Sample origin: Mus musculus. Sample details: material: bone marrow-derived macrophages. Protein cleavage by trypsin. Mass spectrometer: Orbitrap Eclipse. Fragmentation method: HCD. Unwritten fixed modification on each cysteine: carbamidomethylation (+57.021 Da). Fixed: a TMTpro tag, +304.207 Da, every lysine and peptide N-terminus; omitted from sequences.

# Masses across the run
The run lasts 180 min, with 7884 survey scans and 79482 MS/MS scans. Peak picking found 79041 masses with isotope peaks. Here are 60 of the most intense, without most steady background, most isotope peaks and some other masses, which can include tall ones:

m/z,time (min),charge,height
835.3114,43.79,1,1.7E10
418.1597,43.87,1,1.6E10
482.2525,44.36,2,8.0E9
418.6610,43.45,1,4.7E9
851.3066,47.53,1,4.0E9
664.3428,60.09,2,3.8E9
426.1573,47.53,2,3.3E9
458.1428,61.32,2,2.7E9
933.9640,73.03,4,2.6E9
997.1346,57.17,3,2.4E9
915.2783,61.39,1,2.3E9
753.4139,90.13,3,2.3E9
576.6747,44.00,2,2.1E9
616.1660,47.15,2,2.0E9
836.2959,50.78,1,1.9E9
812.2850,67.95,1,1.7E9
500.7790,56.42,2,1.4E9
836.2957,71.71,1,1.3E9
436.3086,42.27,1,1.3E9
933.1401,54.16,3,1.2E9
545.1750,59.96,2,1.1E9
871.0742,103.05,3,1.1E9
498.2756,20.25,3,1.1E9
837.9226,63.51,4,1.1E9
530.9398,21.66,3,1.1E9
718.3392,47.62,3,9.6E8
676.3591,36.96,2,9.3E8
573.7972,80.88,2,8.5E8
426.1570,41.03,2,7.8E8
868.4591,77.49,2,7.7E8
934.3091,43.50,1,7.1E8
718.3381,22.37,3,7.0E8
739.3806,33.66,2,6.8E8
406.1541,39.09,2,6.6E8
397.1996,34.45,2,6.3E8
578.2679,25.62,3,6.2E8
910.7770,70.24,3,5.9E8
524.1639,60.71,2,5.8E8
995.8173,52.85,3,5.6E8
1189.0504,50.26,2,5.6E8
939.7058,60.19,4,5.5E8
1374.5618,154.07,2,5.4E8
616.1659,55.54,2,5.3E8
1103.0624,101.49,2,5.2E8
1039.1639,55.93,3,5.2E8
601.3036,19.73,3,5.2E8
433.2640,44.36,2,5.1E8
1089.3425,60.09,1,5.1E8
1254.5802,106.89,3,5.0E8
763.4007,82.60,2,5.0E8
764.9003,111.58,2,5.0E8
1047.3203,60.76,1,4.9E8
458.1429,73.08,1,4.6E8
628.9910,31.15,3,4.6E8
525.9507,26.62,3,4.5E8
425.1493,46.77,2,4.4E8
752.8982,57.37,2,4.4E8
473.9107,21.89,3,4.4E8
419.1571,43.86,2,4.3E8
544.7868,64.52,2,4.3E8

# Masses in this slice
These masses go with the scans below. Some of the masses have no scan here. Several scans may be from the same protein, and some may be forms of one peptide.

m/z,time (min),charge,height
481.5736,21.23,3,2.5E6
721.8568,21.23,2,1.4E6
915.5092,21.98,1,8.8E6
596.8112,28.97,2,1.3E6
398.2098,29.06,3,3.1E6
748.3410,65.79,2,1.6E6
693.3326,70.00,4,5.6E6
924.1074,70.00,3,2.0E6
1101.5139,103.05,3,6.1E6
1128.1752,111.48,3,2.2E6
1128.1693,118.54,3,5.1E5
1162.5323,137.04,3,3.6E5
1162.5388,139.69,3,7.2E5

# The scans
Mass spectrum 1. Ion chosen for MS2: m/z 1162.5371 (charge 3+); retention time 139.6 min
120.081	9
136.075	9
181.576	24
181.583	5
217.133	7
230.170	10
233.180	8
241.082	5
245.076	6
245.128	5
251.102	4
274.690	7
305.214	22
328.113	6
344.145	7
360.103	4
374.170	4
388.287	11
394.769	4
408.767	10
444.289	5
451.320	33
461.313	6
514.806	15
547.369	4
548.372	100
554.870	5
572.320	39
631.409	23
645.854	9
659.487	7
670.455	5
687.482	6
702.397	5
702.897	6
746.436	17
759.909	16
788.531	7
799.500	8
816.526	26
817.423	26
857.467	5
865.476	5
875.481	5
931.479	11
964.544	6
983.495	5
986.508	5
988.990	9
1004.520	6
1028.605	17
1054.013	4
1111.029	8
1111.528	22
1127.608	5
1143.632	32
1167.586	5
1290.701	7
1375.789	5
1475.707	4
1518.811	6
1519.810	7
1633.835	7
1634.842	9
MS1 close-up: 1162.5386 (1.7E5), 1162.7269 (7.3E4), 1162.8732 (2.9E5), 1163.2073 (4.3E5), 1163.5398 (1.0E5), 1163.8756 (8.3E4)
Shortlist:
1) RIIEPDDFLDDLDDEDYEEDT(+79.97)PK (almost certain, 99%)
Source protein: Zinc finger protein ubi-d4 (Dpf2, Q61103)
Annotation: Imm-F 120.08, Imm-Y 136.08, internal-DE 245.08, y2 2+ 274.69, tag ion 305.21, internal-PDD 328.11, internal-LDD 344.15, internal-DDE 360.10, b4 2+ 408.77, y1 451.32, b1 461.31, b6 2+ 514.81, y2 548.37, b7 2+ 572.32, y3-H3PO4 631.41, b8 2+ 645.85, a3 659.49, b3-NH3 670.46, b3 687.48, b9 2+ 702.40, b9 2+ isotope 702.90, y4-H3PO4 746.44, b10 2+ 759.91, a4 788.53, b4-NH3 799.50, b4 816.53, b11 2+ 817.42, y5-H3PO4 875.48, b13 2+ 931.48, b14 2+ 988.99, y6-H3PO4 1004.52, b6 1028.61, b16 2+ 1111.03, b7 1143.63, y7-H3PO4 1167.59, b8 1290.70, b10 1518.81, b10 isotope 1519.81, b11 1633.84, b11 isotope 1634.84

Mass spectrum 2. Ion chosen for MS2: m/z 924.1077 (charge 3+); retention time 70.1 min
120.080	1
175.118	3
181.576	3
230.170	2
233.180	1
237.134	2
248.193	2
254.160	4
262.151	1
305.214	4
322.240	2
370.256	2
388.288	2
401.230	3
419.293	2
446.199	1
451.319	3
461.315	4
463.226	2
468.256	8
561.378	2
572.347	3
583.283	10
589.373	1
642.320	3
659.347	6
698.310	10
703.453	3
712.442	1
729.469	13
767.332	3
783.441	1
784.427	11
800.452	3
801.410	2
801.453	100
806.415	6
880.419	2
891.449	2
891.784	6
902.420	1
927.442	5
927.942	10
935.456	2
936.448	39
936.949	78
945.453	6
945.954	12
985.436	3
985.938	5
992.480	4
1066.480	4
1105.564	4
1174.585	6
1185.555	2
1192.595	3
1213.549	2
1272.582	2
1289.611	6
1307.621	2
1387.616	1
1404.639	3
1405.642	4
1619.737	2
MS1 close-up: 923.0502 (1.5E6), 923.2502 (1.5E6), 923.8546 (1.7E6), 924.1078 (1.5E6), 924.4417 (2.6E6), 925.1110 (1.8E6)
Shortlist:
1) RGAPDPRVDDDS(+79.97)LGEFPVSNSR (almost certain, 99%)
Source protein: Zinc finger protein ubi-d4 (Dpf2, Q61103)
Annotation: Imm-F 120.08, y1 175.12, internal-PR 254.16, y2 262.15, tag ion 305.21, b5 2+ 401.23, y4-NH3 446.20, b1 461.32, y4 463.23, internal-DPRV 468.26, a3 561.38, b3-NH3 572.35, internal-PRVDD 583.28, b3 589.37, y6-NH3 642.32, y6 659.35, internal-PRVDDD 698.31, b5-H2O 783.44, b5-NH3 784.43, b5 801.45, y7 806.42, p-H3PO4 3+ 891.45, y8 935.46, y17-H3PO4 2+ 936.45, y17-H3PO4 2+ isotope 936.95, y17 2+ 985.44, y17 2+ isotope 985.94, y9 992.48, y10 1105.56, y11-H3PO4 1174.59, y12-H3PO4 1289.61, y13-H3PO4 1404.64, y13-H3PO4 isotope 1405.64

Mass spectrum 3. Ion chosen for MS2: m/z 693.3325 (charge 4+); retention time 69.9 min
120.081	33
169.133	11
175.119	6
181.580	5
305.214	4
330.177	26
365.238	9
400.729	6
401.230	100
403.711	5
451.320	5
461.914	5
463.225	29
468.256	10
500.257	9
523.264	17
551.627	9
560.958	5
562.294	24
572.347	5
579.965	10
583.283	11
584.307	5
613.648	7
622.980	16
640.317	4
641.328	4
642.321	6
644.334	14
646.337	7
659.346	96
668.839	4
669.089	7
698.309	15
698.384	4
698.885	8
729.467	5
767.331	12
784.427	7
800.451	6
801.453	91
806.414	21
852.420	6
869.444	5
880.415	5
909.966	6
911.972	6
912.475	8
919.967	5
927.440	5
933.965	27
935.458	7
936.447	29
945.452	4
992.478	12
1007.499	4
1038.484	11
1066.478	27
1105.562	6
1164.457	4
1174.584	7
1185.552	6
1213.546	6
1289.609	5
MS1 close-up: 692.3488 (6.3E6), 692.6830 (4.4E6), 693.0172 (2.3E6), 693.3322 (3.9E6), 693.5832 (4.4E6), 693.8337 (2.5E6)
The same neutral mass as scan 2, at another charge and at about the same time. Recurring here: that scan's b5 2+, y1, y4, y6, y7, y8, y9 and y10.
Shortlist:
1) RGAPDPRVDDDS(+79.97)LGEFPVSNSR (almost certain, 99%)
Source protein: Zinc finger protein ubi-d4 (Dpf2, Q61103)
Annotation: Imm-F 120.08, y1 175.12, tag ion 305.21, y6 2+ 330.18, b5 2+ 401.23, y7 2+ 403.71, b10 3+ 461.91, y4 463.23, internal-DPRV 468.26, b11 3+ 500.26, y5 562.29, b3-NH3 572.35, internal-PRVDD 583.28, y6-NH3 642.32, y6 659.35, p-H3PO4 4+ 668.84, p-H3PO4 4+ isotope 669.09, internal-PRVDDD 698.31, b5-NH3 784.43, b5 801.45, y7 806.41, b14-H3PO4 2+ 869.44, b15-H3PO4 2+ 933.97, y8 935.46, y17-H3PO4 2+ 936.45, y9 992.48, b16-H3PO4 2+ 1007.50, y10 1105.56, y11-H3PO4 1174.58, y12-H3PO4 1289.61

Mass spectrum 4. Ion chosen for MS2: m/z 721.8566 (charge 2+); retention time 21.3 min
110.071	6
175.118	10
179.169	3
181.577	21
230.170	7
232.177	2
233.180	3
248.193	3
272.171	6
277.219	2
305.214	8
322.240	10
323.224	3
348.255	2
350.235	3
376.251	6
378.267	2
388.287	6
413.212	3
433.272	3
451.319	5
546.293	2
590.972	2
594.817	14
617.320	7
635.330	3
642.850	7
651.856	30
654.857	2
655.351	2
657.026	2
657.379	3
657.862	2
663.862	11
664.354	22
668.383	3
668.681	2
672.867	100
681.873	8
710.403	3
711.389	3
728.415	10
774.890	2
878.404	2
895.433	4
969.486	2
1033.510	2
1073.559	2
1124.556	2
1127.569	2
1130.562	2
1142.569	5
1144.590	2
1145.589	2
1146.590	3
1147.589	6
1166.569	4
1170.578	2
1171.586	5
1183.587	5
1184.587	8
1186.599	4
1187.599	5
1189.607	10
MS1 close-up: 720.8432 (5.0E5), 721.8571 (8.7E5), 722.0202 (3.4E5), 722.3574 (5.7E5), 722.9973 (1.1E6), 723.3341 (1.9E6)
Shortlist:
1) AGS(+79.97)DAAASRPR (highly likely, 95%)
Source protein: Large ribosomal subunit protein eL6 (Rpl6, P47911)
Annotation: y1 175.12, y2 272.17, tag ion 305.21, a1 348.26, b1 376.25, b2 433.27, b4-H3PO4 617.32, y6 657.38, p-H3PO4 2+ 672.87, y7-H2O 710.40, y7-NH3 711.39, y7 728.42, y10-H3PO4 969.49, b9-H3PO4 1073.56

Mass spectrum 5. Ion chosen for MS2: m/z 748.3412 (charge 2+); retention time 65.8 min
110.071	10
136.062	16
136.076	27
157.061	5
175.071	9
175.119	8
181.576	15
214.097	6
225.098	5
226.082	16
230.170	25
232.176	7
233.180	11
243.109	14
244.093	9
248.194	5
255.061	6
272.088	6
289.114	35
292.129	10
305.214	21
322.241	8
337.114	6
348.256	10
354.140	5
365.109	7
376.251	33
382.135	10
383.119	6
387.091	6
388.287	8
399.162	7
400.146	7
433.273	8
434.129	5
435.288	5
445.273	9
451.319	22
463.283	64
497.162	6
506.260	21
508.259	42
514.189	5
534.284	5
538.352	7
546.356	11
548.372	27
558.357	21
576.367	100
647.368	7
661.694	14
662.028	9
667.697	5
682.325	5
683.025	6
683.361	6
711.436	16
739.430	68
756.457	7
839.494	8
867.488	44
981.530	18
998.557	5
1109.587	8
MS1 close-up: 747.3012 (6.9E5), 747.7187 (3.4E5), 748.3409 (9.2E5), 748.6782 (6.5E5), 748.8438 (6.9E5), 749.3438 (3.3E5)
Shortlist:
1) ASIYQNQNS(+79.97)S (about even, 50%)
2) ASIYQNQNSS(+79.97) (about even, 50%)
The doubt is over which residue is modified.
Source protein: Zinc finger protein ubi-d4 (Dpf2, Q61103)
Annotation (best match): Imm-Y 136.08, y2-H3PO4 175.07, internal-QN 243.11, y3-H3PO4 289.11, internal-YQ 292.13, tag ion 305.21, a1 348.26, b1 376.25, y3 387.09, a2 435.29, b2-H2O 445.27, b2 463.28, a3 548.37, b3-H2O 558.36, b3 576.37, a4 711.44, b4 739.43, a5 839.49, b5 867.49, b6 981.53, b7 1109.59

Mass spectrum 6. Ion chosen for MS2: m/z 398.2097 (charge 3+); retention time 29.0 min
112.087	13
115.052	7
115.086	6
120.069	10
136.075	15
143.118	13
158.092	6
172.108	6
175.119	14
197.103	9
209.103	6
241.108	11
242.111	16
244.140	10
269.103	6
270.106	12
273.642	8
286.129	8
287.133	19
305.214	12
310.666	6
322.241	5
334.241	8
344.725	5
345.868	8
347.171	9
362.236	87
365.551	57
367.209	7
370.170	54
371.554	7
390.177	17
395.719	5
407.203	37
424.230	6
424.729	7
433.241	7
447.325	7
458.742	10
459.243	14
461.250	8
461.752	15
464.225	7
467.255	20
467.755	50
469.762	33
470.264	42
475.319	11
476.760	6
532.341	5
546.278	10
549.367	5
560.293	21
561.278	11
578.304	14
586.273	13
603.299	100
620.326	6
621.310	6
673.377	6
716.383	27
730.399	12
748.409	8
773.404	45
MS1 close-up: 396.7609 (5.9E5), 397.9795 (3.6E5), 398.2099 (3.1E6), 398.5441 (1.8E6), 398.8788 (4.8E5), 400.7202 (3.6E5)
Shortlist:
1) GIGRYS(+79.97)R (highly likely, 95%)
Source protein: Large ribosomal subunit protein eL6 (Rpl6, P47911)
Annotation: Imm-R-NH3 112.09, Imm-Y 136.08, y1-NH3 158.09, y1 175.12, y2-H3PO4 244.14, tag ion 305.21, y5-H3PO4 2+ 310.67, a1 334.24, b4 2+ 344.73, b1 362.24, p-H3PO4 3+ 365.55, y6-H3PO4 2+ 367.21, y3-H3PO4 407.20, a2 447.33, b2 475.32, b3 532.34, y5-H3PO4 620.33

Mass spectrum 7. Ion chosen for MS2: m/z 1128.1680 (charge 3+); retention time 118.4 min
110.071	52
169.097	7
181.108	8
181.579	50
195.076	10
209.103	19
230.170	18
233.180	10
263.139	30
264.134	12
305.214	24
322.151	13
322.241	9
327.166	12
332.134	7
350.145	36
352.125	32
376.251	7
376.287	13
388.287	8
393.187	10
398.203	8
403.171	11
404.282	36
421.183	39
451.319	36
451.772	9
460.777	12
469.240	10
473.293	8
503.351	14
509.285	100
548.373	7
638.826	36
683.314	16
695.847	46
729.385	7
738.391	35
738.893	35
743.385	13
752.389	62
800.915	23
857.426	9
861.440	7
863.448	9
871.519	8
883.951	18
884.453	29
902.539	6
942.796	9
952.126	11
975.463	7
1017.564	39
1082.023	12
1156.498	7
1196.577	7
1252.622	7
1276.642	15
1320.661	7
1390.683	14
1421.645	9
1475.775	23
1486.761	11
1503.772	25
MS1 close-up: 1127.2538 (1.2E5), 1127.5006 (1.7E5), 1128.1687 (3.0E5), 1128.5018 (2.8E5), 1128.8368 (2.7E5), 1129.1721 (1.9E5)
Shortlist:
1) VVGGREN(+0.98)GS(+79.97)DNLPPSPGSGDQT(+79.97)LPDHAPF (about even, 55%)
Source protein: Tumor protein D54 (Tpd52l2, Q9CYZ2), if the peptide is right
Annotation: Imm-H 110.07, y2 263.14, tag ion 305.21, internal-PDH 350.15, a1 376.29, b1 404.28, internal-PDHA 421.18, b6 2+ 451.77, b2 503.35, b7 2+ 509.29, y6 683.31, b12-H3PO4 2+ 743.39, b15-H3PO4 2+ 883.95, b15-H3PO4 2+ isotope 884.45, b6 902.54, b7 1017.56

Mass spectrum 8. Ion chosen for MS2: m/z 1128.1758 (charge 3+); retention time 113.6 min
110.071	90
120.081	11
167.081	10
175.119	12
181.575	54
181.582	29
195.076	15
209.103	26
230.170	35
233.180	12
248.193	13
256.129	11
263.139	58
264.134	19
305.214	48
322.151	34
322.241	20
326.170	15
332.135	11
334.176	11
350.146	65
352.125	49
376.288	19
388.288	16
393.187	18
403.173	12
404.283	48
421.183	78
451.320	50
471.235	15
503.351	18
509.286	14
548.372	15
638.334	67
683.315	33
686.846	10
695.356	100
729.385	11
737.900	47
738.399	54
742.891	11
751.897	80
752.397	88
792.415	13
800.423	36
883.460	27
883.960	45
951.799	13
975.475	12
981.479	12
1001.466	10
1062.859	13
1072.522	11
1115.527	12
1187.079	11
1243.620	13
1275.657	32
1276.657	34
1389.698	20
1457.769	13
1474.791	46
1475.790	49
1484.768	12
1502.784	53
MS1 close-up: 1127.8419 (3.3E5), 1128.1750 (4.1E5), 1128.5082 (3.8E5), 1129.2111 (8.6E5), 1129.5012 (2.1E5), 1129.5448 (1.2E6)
Shortlist:
1) VVGGRENGSDNLPPS(+79.97)PGSGDQT(+79.97)LPDHAPF as its M+1 isotope (about even, 50%)
2) VVGGRENGSDNLPPS(+79.97)PGS(+79.97)GDQTLPDHAPF as its M+1 isotope (about even, 40%)
The doubt is over which residue is modified.
Source protein: Tumor protein D54 (Tpd52l2, Q9CYZ2)
Annotation (best match): Imm-H 110.07, Imm-F 120.08, y2 263.14, tag ion 305.21, internal-LPD 326.17, y3 334.18, internal-PDH 350.15, a1 376.29, b1 404.28, internal-PDHA 421.18, y4 471.24, b2 503.35, b10 2+ 638.33, y6 683.32, b11-NH3 2+ 686.85, b11 2+ 695.36, b12-H2O 2+ 742.89, b12 2+ 751.90, b12 2+ isotope 752.40, b13 2+ 800.42, b15-H3PO4 2+ 883.46, b15-H3PO4 2+ isotope 883.96, b10 1275.66, b10 isotope 1276.66, b11 1389.70, a12 1474.79, a12 isotope 1475.79, b12-H2O 1484.77, b12 1502.78

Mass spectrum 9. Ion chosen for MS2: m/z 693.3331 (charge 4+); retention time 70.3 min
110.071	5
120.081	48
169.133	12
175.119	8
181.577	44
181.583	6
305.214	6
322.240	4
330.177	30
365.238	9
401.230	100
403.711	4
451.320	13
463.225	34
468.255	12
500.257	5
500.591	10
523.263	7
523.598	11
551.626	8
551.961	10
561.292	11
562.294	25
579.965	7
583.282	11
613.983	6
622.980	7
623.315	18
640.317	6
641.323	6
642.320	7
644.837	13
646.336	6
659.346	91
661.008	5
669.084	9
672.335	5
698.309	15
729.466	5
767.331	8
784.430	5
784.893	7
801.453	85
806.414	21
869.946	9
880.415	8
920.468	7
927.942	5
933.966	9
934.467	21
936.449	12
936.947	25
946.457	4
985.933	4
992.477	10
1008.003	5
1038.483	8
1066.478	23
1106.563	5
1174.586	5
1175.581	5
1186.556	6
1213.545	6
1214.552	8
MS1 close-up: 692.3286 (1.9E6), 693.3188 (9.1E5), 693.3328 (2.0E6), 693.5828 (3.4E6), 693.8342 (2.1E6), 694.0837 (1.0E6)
Same neutral mass as scan 2, in a different charge state and at about the same time. Recurring here: that scan's b5, b5 2+, y1, y4, y6, y7 and y9.
Shortlist:
1) RGAPDPRVDDDS(+79.97)LGEFPVSNSR (highly likely, 90%)
Source protein: Zinc finger protein ubi-d4 (Dpf2, Q61103)
Annotation: Imm-F 120.08, y1 175.12, tag ion 305.21, y6 2+ 330.18, b5 2+ 401.23, y7 2+ 403.71, y4 463.23, internal-DPRV 468.26, b11 3+ 500.26, y5 562.29, internal-PRVDD 583.28, y6-NH3 642.32, y6 659.35, internal-PRVDDD 698.31, b5-NH3 784.43, b5 801.45, y7 806.41, b15-H3PO4 2+ 933.97, y17-H3PO4 2+ 936.45, y17-H3PO4 2+ isotope 936.95, y9 992.48, y11-H3PO4 1174.59, y11-H3PO4 isotope 1175.58

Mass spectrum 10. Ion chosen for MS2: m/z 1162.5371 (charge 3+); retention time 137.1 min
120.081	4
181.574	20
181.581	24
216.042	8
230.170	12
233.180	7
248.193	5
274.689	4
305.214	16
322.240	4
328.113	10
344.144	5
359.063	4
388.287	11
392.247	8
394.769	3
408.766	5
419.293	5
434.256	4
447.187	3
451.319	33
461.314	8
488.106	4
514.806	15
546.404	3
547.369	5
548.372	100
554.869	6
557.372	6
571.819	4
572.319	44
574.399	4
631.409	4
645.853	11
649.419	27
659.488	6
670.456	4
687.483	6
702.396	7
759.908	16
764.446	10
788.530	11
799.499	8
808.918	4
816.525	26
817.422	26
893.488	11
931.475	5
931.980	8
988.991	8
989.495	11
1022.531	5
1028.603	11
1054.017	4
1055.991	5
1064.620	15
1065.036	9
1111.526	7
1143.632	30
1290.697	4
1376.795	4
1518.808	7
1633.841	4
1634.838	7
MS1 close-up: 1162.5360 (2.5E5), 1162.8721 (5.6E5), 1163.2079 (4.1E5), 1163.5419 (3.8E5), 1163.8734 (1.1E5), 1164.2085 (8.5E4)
Same precursor as scan 1, but 2 min earlier. A modification may sit on another residue here, which would move the fragments between the two sites. The peaks in common include scan 1's b10 2+, b11, b11 2+, b13 2+, b14 2+, y1, y2 and y2 2+.
Shortlist:
1) RIIEPDDFLDDLDDEDY(+79.97)EEDTPK (almost certain, 99%)
Source protein: Zinc finger protein ubi-d4 (Dpf2, Q61103)
Annotation: Imm-F 120.08, Imm-Y(ph) 216.04, y2 2+ 274.69, tag ion 305.21, internal-PDD 328.11, internal-LDD 344.14, internal-DY(+79.97) 359.06, b4 2+ 408.77, y1 451.32, b1 461.31, internal-EDY(+79.97) 488.11, b6 2+ 514.81, a2 546.40, y2 548.37, b2-NH3 557.37, b7 2+ 572.32, b2 574.40, y3-H2O 631.41, b8 2+ 645.85, y3 649.42, a3 659.49, b3-NH3 670.46, b3 687.48, b9 2+ 702.40, b10 2+ 759.91, y4 764.45, a4 788.53, b4-NH3 799.50, b4 816.53, b11 2+ 817.42, y5 893.49, b13 2+ 931.48, b13 2+ isotope 931.98, b14 2+ 988.99, b14 2+ isotope 989.50, y6 1022.53, b6 1028.60, b7 1143.63, b8 1290.70, b10 1518.81, b11 1633.84, b11 isotope 1634.84

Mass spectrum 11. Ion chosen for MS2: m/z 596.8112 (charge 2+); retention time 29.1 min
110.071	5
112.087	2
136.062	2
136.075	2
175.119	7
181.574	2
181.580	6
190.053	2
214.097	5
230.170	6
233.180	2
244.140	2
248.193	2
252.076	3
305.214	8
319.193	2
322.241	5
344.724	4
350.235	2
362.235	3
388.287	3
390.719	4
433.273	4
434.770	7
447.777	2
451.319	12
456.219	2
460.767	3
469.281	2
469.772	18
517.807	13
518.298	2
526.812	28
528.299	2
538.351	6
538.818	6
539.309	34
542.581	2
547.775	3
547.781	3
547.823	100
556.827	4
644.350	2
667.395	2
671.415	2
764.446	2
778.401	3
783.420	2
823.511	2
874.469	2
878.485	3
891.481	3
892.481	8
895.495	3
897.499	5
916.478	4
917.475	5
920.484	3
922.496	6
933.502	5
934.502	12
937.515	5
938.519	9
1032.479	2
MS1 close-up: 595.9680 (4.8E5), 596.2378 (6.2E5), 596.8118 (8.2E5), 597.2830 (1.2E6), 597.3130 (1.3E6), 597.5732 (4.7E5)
Same neutral mass as scan 6, at another charge and at about the same time. Shared peaks include scan 6's b1, b4 2+ and y1.
Shortlist:
1) GIGRYS(+79.97)R (highly likely, 90%)
Source protein: Large ribosomal subunit protein eL6 (Rpl6, P47911)
Annotation: Imm-R-NH3 112.09, Imm-Y 136.08, y1 175.12, y2-H3PO4 244.14, tag ion 305.21, b4 2+ 344.72, b1 362.24, b6-H3PO4 2+ 460.77, p-H3PO4 2+ 547.82, b4-NH3 671.42

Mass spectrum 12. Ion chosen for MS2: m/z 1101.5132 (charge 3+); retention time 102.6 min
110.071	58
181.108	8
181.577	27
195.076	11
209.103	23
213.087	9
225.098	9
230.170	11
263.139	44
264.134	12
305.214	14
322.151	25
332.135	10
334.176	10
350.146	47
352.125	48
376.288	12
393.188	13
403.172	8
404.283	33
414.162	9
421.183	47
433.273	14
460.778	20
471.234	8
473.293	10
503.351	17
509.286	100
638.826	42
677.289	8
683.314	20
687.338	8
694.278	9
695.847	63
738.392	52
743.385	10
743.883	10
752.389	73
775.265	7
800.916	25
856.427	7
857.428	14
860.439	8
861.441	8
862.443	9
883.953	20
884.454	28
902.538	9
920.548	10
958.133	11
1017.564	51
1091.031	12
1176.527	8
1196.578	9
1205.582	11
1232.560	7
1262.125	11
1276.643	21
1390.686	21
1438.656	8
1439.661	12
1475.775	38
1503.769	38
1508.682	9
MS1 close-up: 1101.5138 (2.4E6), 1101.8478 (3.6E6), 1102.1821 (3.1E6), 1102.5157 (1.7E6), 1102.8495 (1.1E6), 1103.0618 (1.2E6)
Shortlist:
1) VVGGREN(+0.98)GS(+79.97)DNLPPSPGSGDQTLPDHAPF (more likely than not, 80%)
Source protein: Tumor protein D54 (Tpd52l2, Q9CYZ2), if the peptide is right
Annotation: Imm-H 110.07, y2 263.14, tag ion 305.21, y3 334.18, internal-PDH 350.15, a1 376.29, b1 404.28, internal-PGSGD 414.16, internal-PDHA 421.18, y4 471.23, b2 503.35, b7 2+ 509.29, y6 683.31, b12-H3PO4 2+ 743.39, b12-H3PO4 2+ isotope 743.88, b15-H3PO4 2+ 883.95, b15-H3PO4 2+ isotope 884.45, b6 902.54, b7 1017.56, y14 1438.66, y14 isotope 1439.66

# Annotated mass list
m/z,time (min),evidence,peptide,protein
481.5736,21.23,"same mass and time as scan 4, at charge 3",AGS(+79.97)DAAASRPR,Rpl6
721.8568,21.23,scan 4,AGS(+79.97)DAAASRPR,Rpl6
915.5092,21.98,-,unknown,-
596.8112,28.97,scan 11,GIGRYS(+79.97)R,Rpl6
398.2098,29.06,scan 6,GIGRYS(+79.97)R,Rpl6
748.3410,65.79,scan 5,ASIYQNQNS(+79.97)S (site uncertain),Dpf2
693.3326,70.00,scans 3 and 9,RGAPDPRVDDDS(+79.97)LGEFPVSNSR,Dpf2
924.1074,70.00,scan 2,RGAPDPRVDDDS(+79.97)LGEFPVSNSR,Dpf2
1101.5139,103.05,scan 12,VVGGREN(+0.98)GS(+79.97)DNLPPSPGSGDQTLPDHAPF (uncertain),"Tpd52l2, if the peptide is right"
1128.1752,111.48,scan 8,VVGGRENGSDNLPPS(+79.97)PGSGDQT(+79.97)LPDHAPF as its M+1 isotope (site uncertain),Tpd52l2
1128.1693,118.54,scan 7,VVGGREN(+0.98)GS(+79.97)DNLPPSPGSGDQT(+79.97)LPDHAPF (uncertain),"Tpd52l2, if the peptide is right"
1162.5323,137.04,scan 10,RIIEPDDFLDDLDDEDY(+79.97)EEDTPK,Dpf2
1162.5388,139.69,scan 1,RIIEPDDFLDDLDDEDYEEDT(+79.97)PK,Dpf2

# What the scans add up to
- Scans 1, 2, 3, 5, 9 and 10: 3 peptides of Zinc finger protein ubi-d4 (Dpf2, Q61103). These scans cover residues 131-152, 156-178 and 382-391 of its 391 residues.
- Scans 4, 6 and 11: 2 peptides of Large ribosomal subunit protein eL6 (Rpl6, P47911). These scans cover residues 19-29 and 60-66 of its 296 residues.